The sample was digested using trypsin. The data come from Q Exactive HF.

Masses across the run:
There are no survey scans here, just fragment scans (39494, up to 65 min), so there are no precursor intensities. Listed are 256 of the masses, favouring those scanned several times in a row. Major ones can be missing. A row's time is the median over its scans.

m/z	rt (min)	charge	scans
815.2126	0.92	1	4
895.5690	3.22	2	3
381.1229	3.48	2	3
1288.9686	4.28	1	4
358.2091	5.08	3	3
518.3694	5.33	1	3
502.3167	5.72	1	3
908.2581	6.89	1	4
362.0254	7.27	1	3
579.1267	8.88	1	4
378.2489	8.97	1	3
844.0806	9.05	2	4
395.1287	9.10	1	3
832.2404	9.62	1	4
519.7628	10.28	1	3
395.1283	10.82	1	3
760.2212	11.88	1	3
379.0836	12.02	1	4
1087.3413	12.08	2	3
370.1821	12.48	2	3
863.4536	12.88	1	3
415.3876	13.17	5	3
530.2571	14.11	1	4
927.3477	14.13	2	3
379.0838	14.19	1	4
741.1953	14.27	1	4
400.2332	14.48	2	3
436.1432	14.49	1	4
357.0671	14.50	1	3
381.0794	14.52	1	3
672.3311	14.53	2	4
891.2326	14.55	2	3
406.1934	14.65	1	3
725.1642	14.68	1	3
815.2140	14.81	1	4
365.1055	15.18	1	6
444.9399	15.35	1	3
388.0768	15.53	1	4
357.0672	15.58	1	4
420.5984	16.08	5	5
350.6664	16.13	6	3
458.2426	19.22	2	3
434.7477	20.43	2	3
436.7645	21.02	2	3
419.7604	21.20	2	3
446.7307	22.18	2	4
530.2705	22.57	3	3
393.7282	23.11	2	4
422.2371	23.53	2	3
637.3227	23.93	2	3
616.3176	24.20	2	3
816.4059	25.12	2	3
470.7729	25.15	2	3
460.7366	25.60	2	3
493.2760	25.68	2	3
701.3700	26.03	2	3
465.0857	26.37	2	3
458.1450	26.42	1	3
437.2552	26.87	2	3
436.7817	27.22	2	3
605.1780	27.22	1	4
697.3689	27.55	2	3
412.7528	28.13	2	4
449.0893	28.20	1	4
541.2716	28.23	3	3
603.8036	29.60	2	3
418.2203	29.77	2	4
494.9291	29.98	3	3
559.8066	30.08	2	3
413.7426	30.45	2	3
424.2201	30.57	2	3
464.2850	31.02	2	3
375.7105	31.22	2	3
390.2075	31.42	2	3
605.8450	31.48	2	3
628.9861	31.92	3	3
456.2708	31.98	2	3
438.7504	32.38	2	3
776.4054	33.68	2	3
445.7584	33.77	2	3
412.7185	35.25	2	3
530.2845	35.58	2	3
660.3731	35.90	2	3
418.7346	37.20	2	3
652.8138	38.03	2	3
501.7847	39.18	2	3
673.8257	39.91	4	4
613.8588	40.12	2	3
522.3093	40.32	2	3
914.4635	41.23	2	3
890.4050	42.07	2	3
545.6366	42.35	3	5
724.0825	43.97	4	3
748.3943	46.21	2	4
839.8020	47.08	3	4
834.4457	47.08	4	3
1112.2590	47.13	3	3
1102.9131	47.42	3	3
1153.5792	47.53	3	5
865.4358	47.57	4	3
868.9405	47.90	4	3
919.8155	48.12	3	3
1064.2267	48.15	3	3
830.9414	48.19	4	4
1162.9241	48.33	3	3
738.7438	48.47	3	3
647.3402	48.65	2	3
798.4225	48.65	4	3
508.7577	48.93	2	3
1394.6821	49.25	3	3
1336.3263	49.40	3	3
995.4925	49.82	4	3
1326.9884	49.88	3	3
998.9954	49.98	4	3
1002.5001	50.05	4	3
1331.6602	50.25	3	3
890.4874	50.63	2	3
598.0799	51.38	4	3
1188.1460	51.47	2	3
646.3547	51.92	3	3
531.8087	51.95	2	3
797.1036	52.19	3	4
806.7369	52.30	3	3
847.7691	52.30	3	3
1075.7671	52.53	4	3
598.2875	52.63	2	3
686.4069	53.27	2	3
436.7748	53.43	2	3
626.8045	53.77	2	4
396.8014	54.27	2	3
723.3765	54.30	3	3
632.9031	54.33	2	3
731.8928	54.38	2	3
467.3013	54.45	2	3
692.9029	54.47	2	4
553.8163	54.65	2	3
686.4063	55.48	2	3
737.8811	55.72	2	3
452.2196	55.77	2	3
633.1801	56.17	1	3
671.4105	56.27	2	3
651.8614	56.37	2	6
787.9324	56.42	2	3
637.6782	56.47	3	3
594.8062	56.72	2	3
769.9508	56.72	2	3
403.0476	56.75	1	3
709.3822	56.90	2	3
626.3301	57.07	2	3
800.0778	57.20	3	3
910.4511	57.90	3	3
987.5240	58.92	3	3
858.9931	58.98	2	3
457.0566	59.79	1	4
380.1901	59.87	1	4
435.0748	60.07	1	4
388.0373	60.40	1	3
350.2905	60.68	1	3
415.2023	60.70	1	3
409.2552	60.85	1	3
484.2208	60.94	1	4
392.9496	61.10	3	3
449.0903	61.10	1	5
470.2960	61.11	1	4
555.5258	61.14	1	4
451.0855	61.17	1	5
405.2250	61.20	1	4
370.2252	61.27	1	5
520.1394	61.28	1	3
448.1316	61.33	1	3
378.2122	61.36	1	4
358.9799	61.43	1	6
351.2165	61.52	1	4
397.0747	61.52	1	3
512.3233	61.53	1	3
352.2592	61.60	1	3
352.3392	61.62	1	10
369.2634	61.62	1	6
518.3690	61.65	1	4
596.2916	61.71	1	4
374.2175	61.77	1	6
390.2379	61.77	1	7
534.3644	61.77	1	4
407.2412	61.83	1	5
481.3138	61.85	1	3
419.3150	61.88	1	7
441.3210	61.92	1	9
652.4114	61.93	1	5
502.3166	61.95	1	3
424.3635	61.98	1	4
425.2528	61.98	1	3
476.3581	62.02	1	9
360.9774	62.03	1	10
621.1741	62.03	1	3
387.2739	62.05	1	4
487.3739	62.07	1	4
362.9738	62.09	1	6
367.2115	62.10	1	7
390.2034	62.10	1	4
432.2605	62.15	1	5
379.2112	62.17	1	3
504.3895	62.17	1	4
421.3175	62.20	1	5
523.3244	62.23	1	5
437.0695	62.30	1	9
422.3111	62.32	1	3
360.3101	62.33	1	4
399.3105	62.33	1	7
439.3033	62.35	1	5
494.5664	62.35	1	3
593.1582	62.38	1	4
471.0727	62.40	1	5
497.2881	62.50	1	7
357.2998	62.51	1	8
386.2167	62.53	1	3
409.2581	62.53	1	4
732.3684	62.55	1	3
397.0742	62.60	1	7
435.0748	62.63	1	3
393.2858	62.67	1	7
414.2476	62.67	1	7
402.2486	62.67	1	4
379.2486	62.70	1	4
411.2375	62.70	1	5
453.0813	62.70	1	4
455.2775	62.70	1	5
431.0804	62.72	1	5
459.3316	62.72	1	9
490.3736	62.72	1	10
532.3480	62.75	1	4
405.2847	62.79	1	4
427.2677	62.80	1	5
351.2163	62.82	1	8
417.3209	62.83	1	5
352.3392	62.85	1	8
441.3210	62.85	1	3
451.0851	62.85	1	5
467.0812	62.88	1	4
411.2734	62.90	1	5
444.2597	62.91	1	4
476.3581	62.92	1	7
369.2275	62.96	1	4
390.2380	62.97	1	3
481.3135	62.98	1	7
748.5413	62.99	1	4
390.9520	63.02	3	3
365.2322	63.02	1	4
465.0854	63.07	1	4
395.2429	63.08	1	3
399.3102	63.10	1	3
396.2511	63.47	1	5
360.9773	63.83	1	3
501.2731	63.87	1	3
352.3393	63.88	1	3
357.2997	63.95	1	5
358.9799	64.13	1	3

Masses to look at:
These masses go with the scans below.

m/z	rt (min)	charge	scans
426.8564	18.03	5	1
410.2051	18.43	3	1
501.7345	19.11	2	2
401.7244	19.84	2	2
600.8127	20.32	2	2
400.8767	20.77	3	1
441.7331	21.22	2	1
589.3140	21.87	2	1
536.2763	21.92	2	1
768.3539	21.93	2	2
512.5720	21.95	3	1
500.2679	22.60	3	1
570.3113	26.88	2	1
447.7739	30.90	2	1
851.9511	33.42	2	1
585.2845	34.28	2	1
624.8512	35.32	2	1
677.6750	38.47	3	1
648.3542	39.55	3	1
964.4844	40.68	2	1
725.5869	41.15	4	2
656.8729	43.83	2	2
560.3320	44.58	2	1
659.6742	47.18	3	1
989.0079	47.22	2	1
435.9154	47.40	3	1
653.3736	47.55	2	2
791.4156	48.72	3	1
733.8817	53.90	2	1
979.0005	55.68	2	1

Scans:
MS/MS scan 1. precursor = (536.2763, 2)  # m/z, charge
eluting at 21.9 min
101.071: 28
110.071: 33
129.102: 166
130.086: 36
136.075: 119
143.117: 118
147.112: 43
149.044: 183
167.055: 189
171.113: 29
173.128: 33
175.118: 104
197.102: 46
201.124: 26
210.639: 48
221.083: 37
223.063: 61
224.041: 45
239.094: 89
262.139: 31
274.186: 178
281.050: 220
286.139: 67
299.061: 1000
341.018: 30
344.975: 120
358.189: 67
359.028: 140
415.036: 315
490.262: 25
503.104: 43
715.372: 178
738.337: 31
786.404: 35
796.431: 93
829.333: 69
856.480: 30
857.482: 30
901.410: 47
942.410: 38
Fragment matches: 101.071 = Q immonium | 175.118 = y1 | 286.139 = b3 | 358.189 = y6 2+ | 490.262 = y4 | 715.372 = y6 | 786.404 = y7
Match: ADVAPQVTDR
Reliability: 90%

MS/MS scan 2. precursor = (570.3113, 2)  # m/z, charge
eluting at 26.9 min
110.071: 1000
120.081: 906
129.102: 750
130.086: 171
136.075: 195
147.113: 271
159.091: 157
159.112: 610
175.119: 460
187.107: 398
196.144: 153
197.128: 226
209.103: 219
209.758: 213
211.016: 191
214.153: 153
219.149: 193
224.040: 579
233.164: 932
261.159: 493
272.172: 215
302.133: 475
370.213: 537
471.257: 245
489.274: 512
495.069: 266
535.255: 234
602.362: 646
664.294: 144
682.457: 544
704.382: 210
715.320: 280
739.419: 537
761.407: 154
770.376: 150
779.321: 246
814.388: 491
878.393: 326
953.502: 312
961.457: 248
Fragment matches: 110.071 = H immonium | 159.112 = a2 | 175.119 = y1 | 187.107 = b2 | 302.133 = b3 | 370.213 = y6 2+ | 489.274 = y4 | 602.362 = y5 | 739.419 = y6 | 953.502 = y8
Match: SVDVHISNIR
Reliability: 99%

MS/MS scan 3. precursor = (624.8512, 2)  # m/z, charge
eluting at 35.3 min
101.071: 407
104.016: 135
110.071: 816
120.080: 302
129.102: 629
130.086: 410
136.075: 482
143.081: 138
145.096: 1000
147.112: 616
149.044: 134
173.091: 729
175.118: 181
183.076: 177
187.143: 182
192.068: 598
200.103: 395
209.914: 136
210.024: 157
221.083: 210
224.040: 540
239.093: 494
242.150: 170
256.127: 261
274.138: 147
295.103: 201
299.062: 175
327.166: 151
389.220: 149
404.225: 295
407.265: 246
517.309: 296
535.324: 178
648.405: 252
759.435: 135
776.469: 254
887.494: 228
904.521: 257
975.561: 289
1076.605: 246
Fragment matches: 101.071 = Q immonium | 120.080 = F immonium | 129.102 = y1-H2O | 130.086 = y1-NH3 | 145.096 = a2 | 147.112 = y1 | 173.091 = b2 | 200.103 = internal-AQ | 242.150 = internal-QL | 256.127 = b3-H2O | 274.138 = b3 | 327.166 = b4-H2O | 389.220 = internal-LQF | 407.265 = y3 | 517.309 = y4-H2O | 535.324 = y4 | 648.405 = y5 | 759.435 = y6-NH3 | 776.469 = y6 | 887.494 = y7-NH3 | 904.521 = y7 | 975.561 = y8 | 1076.605 = y9
Match: TATAQQLQFIK
Reliability: 99%

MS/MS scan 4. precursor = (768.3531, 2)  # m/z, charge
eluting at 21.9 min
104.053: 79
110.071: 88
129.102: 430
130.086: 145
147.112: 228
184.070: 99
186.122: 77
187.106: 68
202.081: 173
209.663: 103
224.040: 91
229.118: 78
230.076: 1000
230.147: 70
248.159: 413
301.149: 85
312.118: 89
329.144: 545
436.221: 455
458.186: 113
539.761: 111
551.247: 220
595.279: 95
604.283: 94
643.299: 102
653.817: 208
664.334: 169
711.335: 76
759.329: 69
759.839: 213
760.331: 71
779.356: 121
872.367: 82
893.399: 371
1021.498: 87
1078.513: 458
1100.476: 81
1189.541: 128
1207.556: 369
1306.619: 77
Fragment matches: 104.053 = M immonium | 129.102 = y1-H2O | 130.086 = y1-NH3 | 147.112 = y1 | 186.122 = internal-GK | 202.081 = a2 | 229.118 = internal-VE | 230.076 = b2 | 230.147 = y2-H2O | 248.159 = y2 | 301.149 = a3 | 312.118 = b3-NH3 | 329.144 = b3 | 436.221 = y4 | 458.186 = b4 | 539.761 = y10 2+ | 551.247 = y5 | 595.279 = y11-H2O 2+ | 604.283 = y11 2+ | 643.299 = b6 | 653.817 = y12 2+ | 664.334 = y6 | 711.335 = y13 2+ | 759.839 = parent-NH3 2+ | 779.356 = y7 | 872.367 = b8 | 893.399 = y8 | 1021.498 = y9 | 1078.513 = y10 | 1100.476 = b10 | 1189.541 = y11-H2O | 1207.556 = y11 | 1306.619 = y12
Match: NDVEGKNDIDGMTK
Reliability: 99%

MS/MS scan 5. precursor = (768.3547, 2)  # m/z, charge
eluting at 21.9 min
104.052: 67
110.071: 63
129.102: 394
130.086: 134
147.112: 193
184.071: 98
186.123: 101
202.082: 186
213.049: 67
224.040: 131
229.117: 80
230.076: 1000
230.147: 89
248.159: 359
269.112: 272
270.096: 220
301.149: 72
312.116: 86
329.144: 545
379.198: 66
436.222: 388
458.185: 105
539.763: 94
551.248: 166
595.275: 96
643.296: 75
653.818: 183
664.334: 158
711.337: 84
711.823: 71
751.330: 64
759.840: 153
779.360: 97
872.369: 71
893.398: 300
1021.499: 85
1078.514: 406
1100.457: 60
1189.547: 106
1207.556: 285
Same precursor as scan 4 and at about the same time. Recurring here: that scan's y7, y8, y9, y10, y10 2+, y11, y12 2+ and y13 2+.
Fragment matches: 104.052 = M immonium | 129.102 = y1-H2O | 130.086 = y1-NH3 | 147.112 = y1 | 186.123 = internal-GK | 202.082 = a2 | 213.049 = b2-NH3 | 229.117 = internal-VE | 230.076 = b2 | 230.147 = y2-H2O | 248.159 = y2 | 301.149 = a3 | 312.116 = b3-NH3 | 329.144 = b3 | 379.198 = y3 | 436.222 = y4 | 458.185 = b4 | 539.763 = y10 2+ | 551.248 = y5 | 595.275 = y11-H2O 2+ | 643.296 = b6 | 653.818 = y12 2+ | 664.334 = y6 | 711.337 = y13 2+ | 759.840 = parent-NH3 2+ | 779.360 = y7 | 872.369 = b8 | 893.398 = y8 | 1021.499 = y9 | 1078.514 = y10 | 1189.547 = y11-H2O | 1207.556 = y11
Match: NDVEGKNDIDGMTK
Reliability: 99%

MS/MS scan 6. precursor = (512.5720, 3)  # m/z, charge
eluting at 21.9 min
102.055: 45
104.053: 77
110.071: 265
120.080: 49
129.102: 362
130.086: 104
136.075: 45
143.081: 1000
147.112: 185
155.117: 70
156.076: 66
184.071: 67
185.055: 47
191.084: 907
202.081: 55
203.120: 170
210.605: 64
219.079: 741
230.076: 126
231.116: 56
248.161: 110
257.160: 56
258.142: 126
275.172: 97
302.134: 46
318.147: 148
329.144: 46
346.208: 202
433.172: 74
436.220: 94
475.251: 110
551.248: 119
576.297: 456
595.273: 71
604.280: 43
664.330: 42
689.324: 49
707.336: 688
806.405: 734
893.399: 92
Same neutral mass as scan 5, at another charge and at about the same time. Shared peaks include scan 5's b2, b3, y1, y2, y4, y5, y6 and y8.
Fragment matches: 102.055 = E immonium | 104.053 = M immonium | 129.102 = y1-H2O | 130.086 = y1-NH3 | 147.112 = y1 | 202.081 = a2 | 230.076 = b2 | 248.161 = y2 | 329.144 = b3 | 436.220 = y4 | 551.248 = y5 | 595.273 = y11-H2O 2+ | 604.280 = y11 2+ | 664.330 = y6 | 893.399 = y8
Match: NDVEGKNDIDGMTK
Reliability: 90%
Probably co-isolated: SMVMTEAQK (2+), giving 219.079 = b2 | 275.172 = y2 | 318.147 = b3 | 346.208 = y3 | 475.251 = y4 | 576.297 = y5 | 707.336 = y6 | 806.405 = y7

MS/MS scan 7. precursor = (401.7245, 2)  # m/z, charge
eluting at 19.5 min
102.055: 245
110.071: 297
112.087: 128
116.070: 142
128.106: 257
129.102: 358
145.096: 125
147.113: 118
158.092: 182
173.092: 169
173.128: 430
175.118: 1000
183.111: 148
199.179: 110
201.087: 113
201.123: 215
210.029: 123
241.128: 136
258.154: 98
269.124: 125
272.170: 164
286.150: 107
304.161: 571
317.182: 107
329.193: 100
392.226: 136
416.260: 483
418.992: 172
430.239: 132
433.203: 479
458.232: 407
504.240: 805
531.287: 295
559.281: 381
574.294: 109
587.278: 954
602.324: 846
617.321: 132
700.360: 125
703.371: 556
Fragment matches: 112.087 = R-NH3 immonium | 158.092 = y1-NH3 | 173.128 = a2 | 175.118 = y1 | 183.111 = b2-H2O | 201.123 = b2 | 286.150 = y2-NH3 | 416.260 = y3 | 531.287 = y4 | 602.324 = y5 | 703.371 = y6
Match: VTADLQR
Reliability: 90%

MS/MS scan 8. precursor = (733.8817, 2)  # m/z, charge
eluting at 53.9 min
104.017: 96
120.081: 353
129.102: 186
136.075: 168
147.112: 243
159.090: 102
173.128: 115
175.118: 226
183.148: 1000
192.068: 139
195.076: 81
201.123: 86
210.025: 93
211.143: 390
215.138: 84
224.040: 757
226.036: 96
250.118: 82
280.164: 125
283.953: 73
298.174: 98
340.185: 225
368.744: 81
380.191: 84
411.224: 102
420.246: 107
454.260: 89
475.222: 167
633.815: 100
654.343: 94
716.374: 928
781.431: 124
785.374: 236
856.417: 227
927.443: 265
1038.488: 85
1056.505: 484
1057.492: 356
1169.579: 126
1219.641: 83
Fragment matches: 120.081 = F immonium | 129.102 = y1-H2O | 147.112 = y1 | 173.128 = a2 | 201.123 = b2 | 280.164 = b3-H2O | 298.174 = b3 | 340.185 = internal-PIE | 411.224 = internal-PIEA | 420.246 = y4 | 633.815 = y12 2+ | 654.343 = y6 | 785.374 = y7 | 856.417 = y8 | 927.443 = y9 | 1038.488 = y10-H2O | 1056.505 = y10 | 1169.579 = y11
Match: LSPIEAAMSFTTAK
Reliability: 99%

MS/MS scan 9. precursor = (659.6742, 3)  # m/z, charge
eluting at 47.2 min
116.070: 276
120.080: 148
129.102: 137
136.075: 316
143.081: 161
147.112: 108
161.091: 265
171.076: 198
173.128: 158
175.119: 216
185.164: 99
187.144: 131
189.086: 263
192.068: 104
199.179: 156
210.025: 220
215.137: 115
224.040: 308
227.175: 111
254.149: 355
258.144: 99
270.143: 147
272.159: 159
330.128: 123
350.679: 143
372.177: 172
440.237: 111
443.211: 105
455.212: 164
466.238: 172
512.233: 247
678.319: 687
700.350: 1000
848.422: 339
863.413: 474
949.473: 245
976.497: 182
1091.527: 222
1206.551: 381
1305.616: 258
Fragment matches: 136.075 = Y immonium | 161.091 = a2 | 171.076 = b2-H2O | 175.119 = y1 | 187.144 = internal-TL-CO | 189.086 = b2 | 199.179 = internal-LL-CO | 215.137 = internal-TL | 227.175 = internal-LL | 254.149 = internal-GTL-H2O | 258.144 = internal-TVG | 270.143 = b3-H2O | 272.159 = internal-GTL | 330.128 = internal-VDD | 350.679 = y5 2+ | 440.237 = y3 | 443.211 = internal-LVDD | 700.350 = y5 | 863.413 = y6 | 976.497 = y7 | 1091.527 = y8 | 1206.551 = y9 | 1305.616 = y10
Match: STVGTLLVDDIYPYHQR
Reliability: 99%

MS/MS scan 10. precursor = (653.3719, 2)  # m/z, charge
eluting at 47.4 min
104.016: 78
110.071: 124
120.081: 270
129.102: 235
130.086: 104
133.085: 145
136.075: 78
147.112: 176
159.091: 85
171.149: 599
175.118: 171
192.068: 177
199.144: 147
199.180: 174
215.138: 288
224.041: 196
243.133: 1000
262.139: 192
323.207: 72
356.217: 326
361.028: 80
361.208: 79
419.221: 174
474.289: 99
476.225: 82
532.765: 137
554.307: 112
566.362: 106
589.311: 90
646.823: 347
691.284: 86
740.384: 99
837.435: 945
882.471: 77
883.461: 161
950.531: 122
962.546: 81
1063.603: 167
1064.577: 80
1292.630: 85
Fragment matches: 110.071 = H immonium | 159.091 = W immonium | 175.118 = y1 | 215.138 = a2 | 243.133 = b2 | 356.217 = b3 | 419.221 = y6 2+ | 554.307 = y4 | 740.384 = y5 | 837.435 = y6 | 1063.603 = y8
Match: IELLPWHLER
Reliability: 99%

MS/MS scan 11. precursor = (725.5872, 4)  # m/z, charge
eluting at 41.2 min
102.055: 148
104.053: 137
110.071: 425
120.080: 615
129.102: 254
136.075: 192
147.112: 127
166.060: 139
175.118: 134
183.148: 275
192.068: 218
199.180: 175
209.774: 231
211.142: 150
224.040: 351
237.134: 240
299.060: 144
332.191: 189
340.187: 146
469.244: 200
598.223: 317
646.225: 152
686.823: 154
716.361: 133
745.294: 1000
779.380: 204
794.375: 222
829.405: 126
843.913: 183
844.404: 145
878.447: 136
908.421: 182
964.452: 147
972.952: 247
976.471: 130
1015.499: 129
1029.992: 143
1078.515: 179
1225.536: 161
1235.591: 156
Fragment matches: 102.055 = E immonium | 104.053 = M immonium | 110.071 = H immonium | 120.080 = F immonium | 129.102 = y1-H2O | 136.075 = Y immonium | 147.112 = y1 | 183.148 = internal-PL-CO | 211.142 = internal-PL | 237.134 = b2 | 332.191 = y3 | 340.187 = internal-PLE | 469.244 = y4 | 598.223 = b5 | 686.823 = y11 2+ | 745.294 = b6 | 779.380 = y6 | 794.375 = y13 2+ | 843.913 = y14 2+ | 878.447 = y7 | 908.421 = y15 2+ | 964.452 = y16-NH3 2+ | 972.952 = y16 2+ | 1015.499 = y8 | 1235.591 = y10
Match: VHDDMFPLEEVSQHGYHVFYHGQK
Reliability: 99%

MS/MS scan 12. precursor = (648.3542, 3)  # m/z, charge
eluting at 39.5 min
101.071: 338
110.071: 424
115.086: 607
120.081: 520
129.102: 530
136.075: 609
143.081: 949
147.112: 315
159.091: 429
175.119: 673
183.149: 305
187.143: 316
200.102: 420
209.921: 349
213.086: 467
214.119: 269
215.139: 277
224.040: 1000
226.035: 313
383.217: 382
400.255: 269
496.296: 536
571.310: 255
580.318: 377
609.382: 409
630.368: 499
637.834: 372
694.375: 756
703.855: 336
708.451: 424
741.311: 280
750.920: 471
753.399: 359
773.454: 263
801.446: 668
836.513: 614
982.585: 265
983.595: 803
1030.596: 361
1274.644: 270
Fragment matches: 101.071 = Q immonium | 110.071 = H immonium | 115.086 = a2 | 143.081 = b2 | 175.119 = y1 | 187.143 = internal-TL-CO | 200.102 = internal-AQ | 214.119 = b3 | 215.139 = internal-TL | 383.217 = y3 | 496.296 = y4 | 571.310 = y10-H2O 2+ | 580.318 = y10 2+ | 609.382 = y5 | 637.834 = y11 2+ | 694.375 = y12 2+ | 708.451 = y6 | 750.920 = y13 2+ | 801.446 = y14 2+ | 836.513 = y7 | 1030.596 = y9 | 1274.644 = y11
Match: AAAQTLLDEGHQVILHAR
Reliability: 99%

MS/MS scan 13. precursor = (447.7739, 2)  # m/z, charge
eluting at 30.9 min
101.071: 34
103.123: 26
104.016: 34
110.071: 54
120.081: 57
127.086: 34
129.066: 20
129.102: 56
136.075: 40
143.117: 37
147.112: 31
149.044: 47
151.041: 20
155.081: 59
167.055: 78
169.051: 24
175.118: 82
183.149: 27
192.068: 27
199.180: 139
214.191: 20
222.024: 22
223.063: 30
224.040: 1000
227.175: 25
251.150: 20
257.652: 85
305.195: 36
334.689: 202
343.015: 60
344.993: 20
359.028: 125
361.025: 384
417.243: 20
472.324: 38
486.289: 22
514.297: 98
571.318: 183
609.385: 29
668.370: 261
Fragment matches: 175.118 = y1 | 199.180 = a2 | 227.175 = b2 | 257.652 = y4 2+ | 334.689 = y6 2+ | 417.243 = y3 | 514.297 = y4 | 571.318 = y5 | 668.370 = y6
Match: LLPGPIER
Reliability: 99%

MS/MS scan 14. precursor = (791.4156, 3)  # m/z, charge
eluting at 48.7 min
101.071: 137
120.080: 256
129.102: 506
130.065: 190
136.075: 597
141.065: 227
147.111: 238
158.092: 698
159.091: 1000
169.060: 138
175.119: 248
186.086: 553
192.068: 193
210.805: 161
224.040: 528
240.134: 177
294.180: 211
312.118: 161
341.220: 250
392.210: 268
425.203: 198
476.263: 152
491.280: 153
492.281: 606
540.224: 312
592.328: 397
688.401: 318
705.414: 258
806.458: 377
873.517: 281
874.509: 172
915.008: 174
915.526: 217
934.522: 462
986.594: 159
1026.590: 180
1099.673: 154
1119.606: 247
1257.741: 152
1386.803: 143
Fragment matches: 120.080 = F immonium | 129.102 = y1-H2O | 147.111 = y1 | 158.092 = a2 | 169.060 = b2-NH3 | 186.086 = b2 | 294.180 = y2 | 492.281 = y4 | 688.401 = y6 | 873.517 = y8 | 915.008 = y17 2+ | 986.594 = y9 | 1099.673 = y10 | 1257.741 = y12 | 1386.803 = y13
Match: NAGGEDPTMLESALIGKPVPTFK
Reliability: 90%

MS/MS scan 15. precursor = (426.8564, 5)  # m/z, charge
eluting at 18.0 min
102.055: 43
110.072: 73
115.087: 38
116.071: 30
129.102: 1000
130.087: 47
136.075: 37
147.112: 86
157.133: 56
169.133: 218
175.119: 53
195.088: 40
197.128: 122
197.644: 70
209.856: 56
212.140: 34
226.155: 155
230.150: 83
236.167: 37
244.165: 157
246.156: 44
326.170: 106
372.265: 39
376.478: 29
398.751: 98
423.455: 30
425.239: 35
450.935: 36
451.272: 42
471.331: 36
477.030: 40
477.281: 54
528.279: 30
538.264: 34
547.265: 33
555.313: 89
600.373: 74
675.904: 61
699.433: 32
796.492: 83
Fragment matches: none made
Match: unknown

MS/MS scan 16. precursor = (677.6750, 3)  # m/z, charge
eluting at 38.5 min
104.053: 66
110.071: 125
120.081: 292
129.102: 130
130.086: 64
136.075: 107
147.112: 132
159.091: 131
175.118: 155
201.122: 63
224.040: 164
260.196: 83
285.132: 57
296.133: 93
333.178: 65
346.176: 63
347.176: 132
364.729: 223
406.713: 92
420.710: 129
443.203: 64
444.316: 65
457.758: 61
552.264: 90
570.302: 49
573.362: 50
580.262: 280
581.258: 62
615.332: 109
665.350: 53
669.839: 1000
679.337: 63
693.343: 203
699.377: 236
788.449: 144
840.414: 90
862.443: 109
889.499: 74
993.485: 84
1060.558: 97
Fragment matches: 104.053 = M immonium | 110.071 = H immonium | 120.081 = F immonium | 129.102 = y1-H2O | 130.086 = y1-NH3 | 147.112 = y1 | 260.196 = y2 | 285.132 = internal-HF | 296.133 = b3 | 347.176 = b6 2+ | 420.710 = b7 2+ | 443.203 = b4 | 444.316 = y4 | 552.264 = a5 | 573.362 = y5 | 580.262 = b5 | 665.350 = a6 | 669.839 = y12 2+ | 693.343 = b6 | 788.449 = y7 | 840.414 = b7 | 889.499 = y8 | 1060.558 = y10
Match: SAHFHIFMGNTSQEALLK
Reliability: 99%

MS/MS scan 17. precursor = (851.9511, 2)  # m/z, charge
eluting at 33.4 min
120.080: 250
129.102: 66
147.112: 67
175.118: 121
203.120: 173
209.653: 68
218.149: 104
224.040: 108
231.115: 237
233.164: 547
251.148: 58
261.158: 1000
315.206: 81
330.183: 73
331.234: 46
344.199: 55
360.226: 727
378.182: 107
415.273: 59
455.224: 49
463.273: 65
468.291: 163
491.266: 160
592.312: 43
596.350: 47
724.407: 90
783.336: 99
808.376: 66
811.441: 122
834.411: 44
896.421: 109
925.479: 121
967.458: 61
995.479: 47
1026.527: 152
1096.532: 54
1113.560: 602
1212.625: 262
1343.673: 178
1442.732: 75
Fragment matches: 120.080 = F immonium | 129.102 = y1-H2O | 147.112 = y1 | 203.120 = internal-VM-CO | 218.149 = y2 | 231.115 = internal-VM | 233.164 = a2 | 251.148 = internal-HI | 261.158 = b2 | 330.183 = internal-VMV | 331.234 = y3 | 344.199 = internal-LVM | 360.226 = b3 | 463.273 = a4 | 468.291 = y4 | 491.266 = b4 | 596.350 = y5 | 724.407 = y7 | 811.441 = y8 | 925.479 = y9 | 1026.527 = y10 | 1096.532 = y11-NH3 | 1113.560 = y11 | 1212.625 = y12 | 1343.673 = y13 | 1442.732 = y14
Match: FLVMVSTNSGAQHIAK
Reliability: 99%

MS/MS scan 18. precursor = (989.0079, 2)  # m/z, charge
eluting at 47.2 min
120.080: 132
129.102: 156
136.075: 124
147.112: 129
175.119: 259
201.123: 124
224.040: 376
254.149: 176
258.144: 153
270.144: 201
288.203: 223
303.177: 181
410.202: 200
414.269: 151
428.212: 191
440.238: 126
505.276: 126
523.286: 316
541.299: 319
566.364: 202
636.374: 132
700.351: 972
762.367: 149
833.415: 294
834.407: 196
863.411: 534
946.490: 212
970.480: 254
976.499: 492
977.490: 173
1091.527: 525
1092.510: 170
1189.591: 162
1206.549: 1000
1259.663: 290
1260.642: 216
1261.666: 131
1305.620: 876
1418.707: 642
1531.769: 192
The same neutral mass as scan 9, in a different charge state and at about the same time. Shared peaks include that scan's y1, y3, y5, y6, y7, y8, y9 and y10.
Fragment matches: 136.075 = Y immonium | 175.119 = y1 | 201.123 = internal-TV | 258.144 = internal-TVG | 270.144 = b3-H2O | 303.177 = y2 | 428.212 = b5-H2O | 440.238 = y3 | 541.299 = b6-H2O | 700.351 = y5 | 863.411 = y6 | 976.499 = y7 | 1091.527 = y8 | 1206.549 = y9 | 1259.663 = b12-H2O | 1305.620 = y10 | 1418.707 = y11 | 1531.769 = y12
Match: STVGTLLVDDIYPYHQR
Reliability: 99%

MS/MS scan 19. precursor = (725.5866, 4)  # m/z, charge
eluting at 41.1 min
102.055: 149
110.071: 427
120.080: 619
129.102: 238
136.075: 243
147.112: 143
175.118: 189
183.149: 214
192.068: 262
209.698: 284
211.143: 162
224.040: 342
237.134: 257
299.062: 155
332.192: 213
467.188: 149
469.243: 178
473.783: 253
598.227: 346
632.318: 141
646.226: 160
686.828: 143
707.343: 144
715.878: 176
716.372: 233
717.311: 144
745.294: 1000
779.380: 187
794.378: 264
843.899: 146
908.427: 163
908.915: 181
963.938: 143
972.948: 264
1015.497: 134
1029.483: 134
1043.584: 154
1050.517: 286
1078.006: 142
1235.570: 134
Same precursor as scan 11 and at about the same time. Recurring here: that scan's y4, y6, y8, y11 2+, y13 2+, y14 2+, y15 2+ and y16 2+.
Fragment matches: 102.055 = E immonium | 110.071 = H immonium | 120.080 = F immonium | 129.102 = y1-H2O | 136.075 = Y immonium | 147.112 = y1 | 183.149 = internal-PL-CO | 211.143 = internal-PL | 237.134 = b2 | 332.192 = y3 | 467.188 = b4 | 469.243 = y4 | 598.227 = b5 | 632.318 = y5 | 686.828 = y11 2+ | 745.294 = b6 | 779.380 = y6 | 794.378 = y13 2+ | 843.899 = y14 2+ | 908.427 = y15 2+ | 963.938 = y16-H2O 2+ | 972.948 = y16 2+ | 1015.497 = y8 | 1029.483 = y17 2+ | 1078.006 = y18 2+
Match: VHDDMFPLEEVSQHGYHVFYHGQK
Reliability: 99%

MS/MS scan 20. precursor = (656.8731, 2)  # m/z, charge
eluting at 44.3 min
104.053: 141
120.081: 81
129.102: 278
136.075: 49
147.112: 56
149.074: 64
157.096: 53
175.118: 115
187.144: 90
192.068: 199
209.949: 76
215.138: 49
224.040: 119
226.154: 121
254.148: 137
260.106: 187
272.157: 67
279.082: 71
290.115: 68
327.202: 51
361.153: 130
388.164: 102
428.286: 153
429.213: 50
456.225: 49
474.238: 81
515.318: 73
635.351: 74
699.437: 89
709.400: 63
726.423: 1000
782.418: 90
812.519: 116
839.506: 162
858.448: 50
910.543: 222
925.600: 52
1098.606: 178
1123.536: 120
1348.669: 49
Fragment matches: 104.053 = M immonium | 175.118 = y1 | 187.144 = a2 | 215.138 = b2 | 254.148 = b3-H2O | 272.157 = b3 | 290.115 = internal-TGM | 361.153 = internal-TGMA | 456.225 = b5-H2O | 474.238 = b5 | 709.400 = y6-NH3 | 726.423 = y6 | 839.506 = y7 | 910.543 = y8 | 1098.606 = y10
Match: LTGMAIPLNNLR
Reliability: 99%
Probably co-isolated: MQQILALSPALK (2+), giving 147.112 = y1 | 260.106 = b2 | 388.164 = b3 | 428.286 = y4 | 515.318 = y5 | 699.437 = y7 | 812.519 = y8 | 925.600 = y9

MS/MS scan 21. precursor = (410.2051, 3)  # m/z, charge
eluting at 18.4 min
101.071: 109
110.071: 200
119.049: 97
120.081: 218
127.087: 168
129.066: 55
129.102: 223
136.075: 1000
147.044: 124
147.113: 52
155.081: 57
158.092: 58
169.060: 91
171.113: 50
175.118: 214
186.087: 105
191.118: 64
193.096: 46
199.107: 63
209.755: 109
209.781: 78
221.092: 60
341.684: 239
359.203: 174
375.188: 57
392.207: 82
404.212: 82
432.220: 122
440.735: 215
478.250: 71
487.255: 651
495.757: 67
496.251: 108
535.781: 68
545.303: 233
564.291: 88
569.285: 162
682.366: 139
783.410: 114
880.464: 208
Fragment matches: 101.071 = Q immonium | 110.071 = H immonium | 136.075 = Y immonium | 158.092 = y1-NH3 | 171.113 = internal-PT-CO | 175.118 = y1 | 186.087 = internal-GQ | 193.096 = a2 | 199.107 = internal-PT | 221.092 = b2 | 341.684 = y5 2+ | 392.207 = y6 2+ | 432.220 = y3 | 440.735 = y7 2+ | 495.757 = y8-H2O 2+ | 496.251 = y8-NH3 2+ | 545.303 = y4 | 682.366 = y5 | 783.410 = y6 | 880.464 = y7
Match: YGQPTHLQER
Reliability: 99%

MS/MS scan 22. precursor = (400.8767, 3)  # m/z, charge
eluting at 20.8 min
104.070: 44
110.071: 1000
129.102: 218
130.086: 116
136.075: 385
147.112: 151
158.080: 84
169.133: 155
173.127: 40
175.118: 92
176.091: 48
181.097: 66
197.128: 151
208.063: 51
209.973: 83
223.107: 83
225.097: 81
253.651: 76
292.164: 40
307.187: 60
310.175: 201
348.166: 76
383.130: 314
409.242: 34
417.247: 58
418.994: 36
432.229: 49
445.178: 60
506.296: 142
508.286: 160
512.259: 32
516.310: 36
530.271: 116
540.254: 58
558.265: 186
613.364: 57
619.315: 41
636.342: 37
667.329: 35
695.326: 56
Fragment matches: 110.071 = H immonium | 129.102 = y1-H2O | 130.086 = y1-NH3 | 136.075 = Y immonium | 147.112 = y1 | 169.133 = internal-PV-CO | 197.128 = internal-PV | 225.097 = b2 | 253.651 = y4 2+ | 292.164 = y2-H2O | 310.175 = y2 | 348.166 = b6 2+ | 409.242 = y3 | 445.178 = b4 | 506.296 = y4 | 530.271 = a5 | 540.254 = b5-H2O | 558.265 = b5 | 667.329 = a6 | 695.326 = b6
Match: HSYGLHPVYK
Reliability: 99%

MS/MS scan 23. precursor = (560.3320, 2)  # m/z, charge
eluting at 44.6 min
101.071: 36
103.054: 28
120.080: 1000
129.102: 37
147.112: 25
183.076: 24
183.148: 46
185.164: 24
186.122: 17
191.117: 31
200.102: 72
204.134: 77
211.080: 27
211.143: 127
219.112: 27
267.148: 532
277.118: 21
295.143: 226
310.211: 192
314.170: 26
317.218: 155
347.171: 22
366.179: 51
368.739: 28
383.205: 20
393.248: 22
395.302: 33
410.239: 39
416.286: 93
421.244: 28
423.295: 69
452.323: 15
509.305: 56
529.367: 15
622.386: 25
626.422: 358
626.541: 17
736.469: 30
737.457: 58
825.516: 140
Fragment matches: 101.071 = Q immonium | 120.080 = F immonium | 129.102 = y1-H2O | 147.112 = y1 | 183.148 = internal-PL-CO | 186.122 = y2-H2O | 191.117 = internal-FA-CO | 200.102 = internal-AQ | 204.134 = y2 | 211.143 = internal-PL | 219.112 = internal-FA | 267.148 = a2 | 295.143 = b2 | 310.211 = internal-PLV | 317.218 = y3 | 347.171 = internal-FAQ | 366.179 = b3 | 410.239 = internal-AQPL | 416.286 = y4 | 423.295 = internal-PLVL | 529.367 = y5 | 626.422 = y6 | 737.457 = y7-NH3 | 825.516 = y8
Match: FFAQPLVLGK
Reliability: 99%

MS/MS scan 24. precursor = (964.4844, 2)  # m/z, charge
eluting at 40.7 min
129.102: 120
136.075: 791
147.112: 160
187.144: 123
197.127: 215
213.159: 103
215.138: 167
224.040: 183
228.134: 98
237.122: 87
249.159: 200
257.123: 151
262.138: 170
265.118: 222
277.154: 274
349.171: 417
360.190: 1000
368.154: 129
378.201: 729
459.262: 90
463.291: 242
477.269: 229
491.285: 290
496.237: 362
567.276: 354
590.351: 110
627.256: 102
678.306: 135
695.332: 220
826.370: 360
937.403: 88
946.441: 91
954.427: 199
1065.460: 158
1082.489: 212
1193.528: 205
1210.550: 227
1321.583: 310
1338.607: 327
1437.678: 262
Fragment matches: 129.102 = y1-H2O | 136.075 = Y immonium | 147.112 = y1 | 187.144 = a2 | 197.127 = b2-H2O | 213.159 = internal-LV | 215.138 = b2 | 228.134 = internal-VQ | 237.122 = internal-TY-CO | 249.159 = internal-YL-CO | 257.123 = internal-QQ | 262.138 = y2 | 265.118 = internal-TY | 277.154 = internal-YL | 349.171 = y3 | 360.190 = b3-H2O | 378.201 = b3 | 463.291 = a4 | 477.269 = internal-TYLV | 491.285 = b4 | 496.237 = y4 | 567.276 = y5 | 590.351 = b5 | 678.306 = y6-NH3 | 695.332 = y6 | 826.370 = y7 | 937.403 = y8-NH3 | 954.427 = y8 | 1065.460 = y9-NH3 | 1082.489 = y9 | 1193.528 = y10-NH3 | 1210.550 = y10 | 1321.583 = y11-NH3 | 1338.607 = y11 | 1437.678 = y12
Match: ITYLVQQQQMQAFSDK
Reliability: 99%

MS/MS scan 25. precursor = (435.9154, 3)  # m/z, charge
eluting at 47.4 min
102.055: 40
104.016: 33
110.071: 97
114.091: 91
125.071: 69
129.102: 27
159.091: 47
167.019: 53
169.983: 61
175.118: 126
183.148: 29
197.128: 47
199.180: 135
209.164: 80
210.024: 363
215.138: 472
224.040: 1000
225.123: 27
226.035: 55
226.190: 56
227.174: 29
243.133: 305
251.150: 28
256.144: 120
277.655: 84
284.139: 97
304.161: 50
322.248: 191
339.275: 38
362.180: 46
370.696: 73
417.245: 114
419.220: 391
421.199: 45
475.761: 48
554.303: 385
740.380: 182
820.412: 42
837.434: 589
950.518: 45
The same neutral mass as scan 10, at another charge and at about the same time. Shared peaks include that scan's b2, y1, y4, y5, y6 and y6 2+.
Fragment matches: 102.055 = E immonium | 110.071 = H immonium | 159.091 = W immonium | 175.118 = y1 | 199.180 = internal-LL-CO | 215.138 = a2 | 225.123 = b2-H2O | 227.174 = internal-LL | 243.133 = b2 | 251.150 = internal-HL | 256.144 = internal-PW-CO | 277.655 = y4 2+ | 284.139 = internal-PW | 304.161 = y2 | 362.180 = y5-NH3 2+ | 370.696 = y5 2+ | 417.245 = y3 | 419.220 = y6 2+ | 421.199 = internal-PWH | 475.761 = y7 2+ | 554.303 = y4 | 740.380 = y5 | 820.412 = y6-NH3 | 837.434 = y6 | 950.518 = y7
Match: IELLPWHLER
Reliability: 99%

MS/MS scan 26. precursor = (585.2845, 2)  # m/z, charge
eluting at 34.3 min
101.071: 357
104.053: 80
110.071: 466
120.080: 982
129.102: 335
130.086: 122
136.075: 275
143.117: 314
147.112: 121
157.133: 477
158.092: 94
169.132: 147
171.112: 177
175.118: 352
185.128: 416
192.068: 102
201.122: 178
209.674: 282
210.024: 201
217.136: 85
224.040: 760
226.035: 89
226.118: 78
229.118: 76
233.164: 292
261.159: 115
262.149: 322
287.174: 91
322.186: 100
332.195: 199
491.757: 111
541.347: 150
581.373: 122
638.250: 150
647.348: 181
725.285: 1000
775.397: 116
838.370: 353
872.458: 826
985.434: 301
Fragment matches: 120.080 = F immonium | 157.133 = a2 | 158.092 = y1-NH3 | 175.118 = y1 | 185.128 = b2 | 201.122 = internal-IS | 233.164 = internal-LF-CO | 261.159 = internal-LF | 262.149 = y2 | 332.195 = b3 | 638.250 = y5 | 725.285 = y6 | 838.370 = y7 | 985.434 = y8
Match: ALFISC[+71.0371]SDSR
Reliability: 90%

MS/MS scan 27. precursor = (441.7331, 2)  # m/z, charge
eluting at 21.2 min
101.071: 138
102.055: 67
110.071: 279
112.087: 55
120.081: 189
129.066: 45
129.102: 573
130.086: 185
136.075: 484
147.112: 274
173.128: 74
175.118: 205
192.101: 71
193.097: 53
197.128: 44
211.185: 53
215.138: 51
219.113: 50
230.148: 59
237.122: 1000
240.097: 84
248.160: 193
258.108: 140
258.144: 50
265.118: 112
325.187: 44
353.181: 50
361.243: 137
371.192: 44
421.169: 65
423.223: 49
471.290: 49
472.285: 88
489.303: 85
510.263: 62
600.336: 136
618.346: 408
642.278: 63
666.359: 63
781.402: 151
Fragment matches: 101.071 = Q immonium | 102.055 = E immonium | 129.102 = y1-H2O | 130.086 = y1-NH3 | 136.075 = Y immonium | 147.112 = y1 | 197.128 = internal-LT-H2O | 215.138 = internal-LT | 230.148 = y2-H2O | 237.122 = a2 | 240.097 = internal-EQ-H2O | 248.160 = y2 | 258.108 = internal-EQ | 265.118 = b2 | 353.181 = internal-EQL-H2O | 361.243 = y3 | 371.192 = internal-EQL | 421.169 = internal-YEQ | 471.290 = y4-H2O | 489.303 = y4 | 600.336 = y5-H2O | 618.346 = y5 | 781.402 = y6
Match: TYEQLTK
Reliability: 99%

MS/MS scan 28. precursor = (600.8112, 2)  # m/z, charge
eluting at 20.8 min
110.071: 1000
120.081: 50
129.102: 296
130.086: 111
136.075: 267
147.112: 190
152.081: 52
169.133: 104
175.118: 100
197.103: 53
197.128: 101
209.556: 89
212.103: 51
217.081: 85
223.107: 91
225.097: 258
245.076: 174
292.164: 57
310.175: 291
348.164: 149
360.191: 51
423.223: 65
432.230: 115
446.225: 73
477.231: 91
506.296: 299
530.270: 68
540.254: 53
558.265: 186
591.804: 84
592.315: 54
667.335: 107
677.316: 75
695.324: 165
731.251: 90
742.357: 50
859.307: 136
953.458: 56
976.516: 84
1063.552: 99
The same neutral mass as scan 22, in a different charge state and at about the same time. The peaks in common include scan 22's b2, b5, b6, b6 2+, y1, y2 and y4.
Fragment matches: 110.071 = H immonium | 129.102 = y1-H2O | 130.086 = y1-NH3 | 136.075 = Y immonium | 147.112 = y1 | 169.133 = internal-PV-CO | 197.103 = a2 | 197.128 = internal-PV | 225.097 = b2 | 292.164 = y2-H2O | 310.175 = y2 | 348.164 = b6 2+ | 360.191 = internal-PVY | 446.225 = b8 2+ | 506.296 = y4 | 530.270 = a5 | 540.254 = b5-H2O | 558.265 = b5 | 591.804 = parent-H2O 2+ | 677.316 = b6-H2O | 695.324 = b6 | 976.516 = y8 | 1063.552 = y9
Match: HSYGLHPVYK
Reliability: 99%

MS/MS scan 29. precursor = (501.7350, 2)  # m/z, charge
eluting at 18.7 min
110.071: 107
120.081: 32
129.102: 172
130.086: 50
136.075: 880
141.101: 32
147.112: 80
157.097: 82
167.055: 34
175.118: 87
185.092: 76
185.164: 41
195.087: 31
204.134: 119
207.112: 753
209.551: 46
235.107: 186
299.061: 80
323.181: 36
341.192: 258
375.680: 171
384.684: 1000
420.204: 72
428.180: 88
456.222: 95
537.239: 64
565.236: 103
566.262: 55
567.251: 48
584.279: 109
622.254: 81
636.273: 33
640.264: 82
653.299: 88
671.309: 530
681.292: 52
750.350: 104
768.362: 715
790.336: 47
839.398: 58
Fragment matches: 110.071 = H immonium | 129.102 = y1-H2O | 130.086 = y1-NH3 | 136.075 = Y immonium | 147.112 = y1 | 157.097 = internal-PS-CO | 185.092 = internal-PS | 195.087 = internal-HG | 204.134 = y2 | 207.112 = a2 | 235.107 = b2 | 323.181 = y3-H2O | 341.192 = y3 | 375.680 = y7-H2O 2+ | 384.684 = y7 2+ | 420.204 = y8 2+ | 428.180 = internal-PSQD | 456.222 = y4 | 565.236 = internal-PSQDH | 566.262 = y5-H2O | 567.251 = y5-NH3 | 584.279 = y5 | 622.254 = internal-PSQDHG | 653.299 = y6-H2O | 671.309 = y6 | 750.350 = y7-H2O | 768.362 = y7 | 839.398 = y8
Match: YAPSQDHGK
Reliability: 99%

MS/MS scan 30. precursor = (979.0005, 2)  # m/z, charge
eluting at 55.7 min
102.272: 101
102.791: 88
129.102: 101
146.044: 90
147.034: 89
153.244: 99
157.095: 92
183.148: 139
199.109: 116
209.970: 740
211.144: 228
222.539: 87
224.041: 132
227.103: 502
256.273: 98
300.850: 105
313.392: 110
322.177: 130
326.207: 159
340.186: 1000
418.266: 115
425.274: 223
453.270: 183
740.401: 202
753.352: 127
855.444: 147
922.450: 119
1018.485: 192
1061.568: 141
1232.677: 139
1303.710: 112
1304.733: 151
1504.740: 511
Fragment matches: 129.102 = y1-H2O | 183.148 = a2 | 199.109 = internal-PE-CO | 211.144 = b2 | 227.103 = internal-PE | 322.177 = b3-H2O | 340.186 = b3 | 425.274 = a4 | 453.270 = b4 | 740.401 = y6 | 1018.485 = y8 | 1504.740 = y12
Match: LPELPELFYDSLQQHK
Reliability: 90%

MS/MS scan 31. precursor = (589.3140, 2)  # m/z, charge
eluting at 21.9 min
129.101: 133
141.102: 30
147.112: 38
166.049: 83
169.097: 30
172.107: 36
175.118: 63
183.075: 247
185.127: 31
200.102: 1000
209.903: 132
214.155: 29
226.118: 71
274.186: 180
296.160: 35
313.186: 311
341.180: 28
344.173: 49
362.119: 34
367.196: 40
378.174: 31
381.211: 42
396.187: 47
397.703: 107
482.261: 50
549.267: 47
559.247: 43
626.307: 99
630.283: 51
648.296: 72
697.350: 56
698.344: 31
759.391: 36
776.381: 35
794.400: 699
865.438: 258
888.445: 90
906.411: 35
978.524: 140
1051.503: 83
Fragment matches: 129.101 = y1-H2O | 141.102 = internal-AP-CO | 147.112 = y1 | 169.097 = internal-AP | 172.107 = a2 | 183.075 = b2-NH3 | 185.127 = internal-IA | 200.102 = b2 | 226.118 = internal-PAG | 296.160 = b3-NH3 | 313.186 = b3 | 367.196 = b4-NH3 | 381.211 = y3 | 397.703 = y8 2+ | 482.261 = y4 | 626.307 = y6 | 697.350 = y7 | 776.381 = y8-H2O | 794.400 = y8 | 865.438 = y9 | 978.524 = y10
Match: AQIAPAGSTYAK
Reliability: 99%

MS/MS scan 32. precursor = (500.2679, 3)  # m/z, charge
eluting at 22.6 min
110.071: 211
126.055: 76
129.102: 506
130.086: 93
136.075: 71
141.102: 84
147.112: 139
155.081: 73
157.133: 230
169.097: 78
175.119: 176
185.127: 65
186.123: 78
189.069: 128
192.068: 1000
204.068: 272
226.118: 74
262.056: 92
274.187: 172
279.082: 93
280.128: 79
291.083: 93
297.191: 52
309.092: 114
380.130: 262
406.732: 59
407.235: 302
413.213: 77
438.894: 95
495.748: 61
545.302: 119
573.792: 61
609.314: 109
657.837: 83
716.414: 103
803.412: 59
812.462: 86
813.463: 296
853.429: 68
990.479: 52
Fragment matches: 110.071 = H immonium | 129.102 = y1-H2O | 130.086 = y1-NH3 | 147.112 = y1 | 157.133 = a2 | 185.127 = b2 | 226.118 = internal-PAG | 413.213 = y3 | 438.894 = y12 3+ | 495.748 = y8 2+ | 573.792 = y10 2+ | 609.314 = y11 2+ | 657.837 = y12 2+ | 853.429 = y7 | 990.479 = y8
Match: ALPAGVHGFHVHEK
Reliability: 99%

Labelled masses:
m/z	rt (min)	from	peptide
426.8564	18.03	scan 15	unknown
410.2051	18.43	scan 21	YGQPTHLQER
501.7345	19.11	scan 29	YAPSQDHGK
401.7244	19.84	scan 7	VTADLQR
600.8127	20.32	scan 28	HSYGLHPVYK
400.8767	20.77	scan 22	HSYGLHPVYK
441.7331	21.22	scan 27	TYEQLTK
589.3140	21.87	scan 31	AQIAPAGSTYAK
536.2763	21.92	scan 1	ADVAPQVTDR
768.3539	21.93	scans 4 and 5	NDVEGKNDIDGMTK
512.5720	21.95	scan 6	NDVEGKNDIDGMTK
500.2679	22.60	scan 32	ALPAGVHGFHVHEK
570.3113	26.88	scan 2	SVDVHISNIR
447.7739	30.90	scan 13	LLPGPIER
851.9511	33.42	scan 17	FLVMVSTNSGAQHIAK
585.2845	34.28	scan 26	ALFISC[+71.0371]SDSR
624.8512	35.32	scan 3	TATAQQLQFIK
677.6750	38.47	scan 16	SAHFHIFMGNTSQEALLK
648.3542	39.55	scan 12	AAAQTLLDEGHQVILHAR
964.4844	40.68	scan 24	ITYLVQQQQMQAFSDK
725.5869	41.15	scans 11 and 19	VHDDMFPLEEVSQHGYHVFYHGQK
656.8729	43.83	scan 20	LTGMAIPLNNLR
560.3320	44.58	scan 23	FFAQPLVLGK
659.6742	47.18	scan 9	STVGTLLVDDIYPYHQR
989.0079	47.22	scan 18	STVGTLLVDDIYPYHQR
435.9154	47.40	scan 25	IELLPWHLER
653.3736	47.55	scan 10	IELLPWHLER
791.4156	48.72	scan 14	NAGGEDPTMLESALIGKPVPTFK
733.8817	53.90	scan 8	LSPIEAAMSFTTAK
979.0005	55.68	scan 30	LPELPELFYDSLQQHK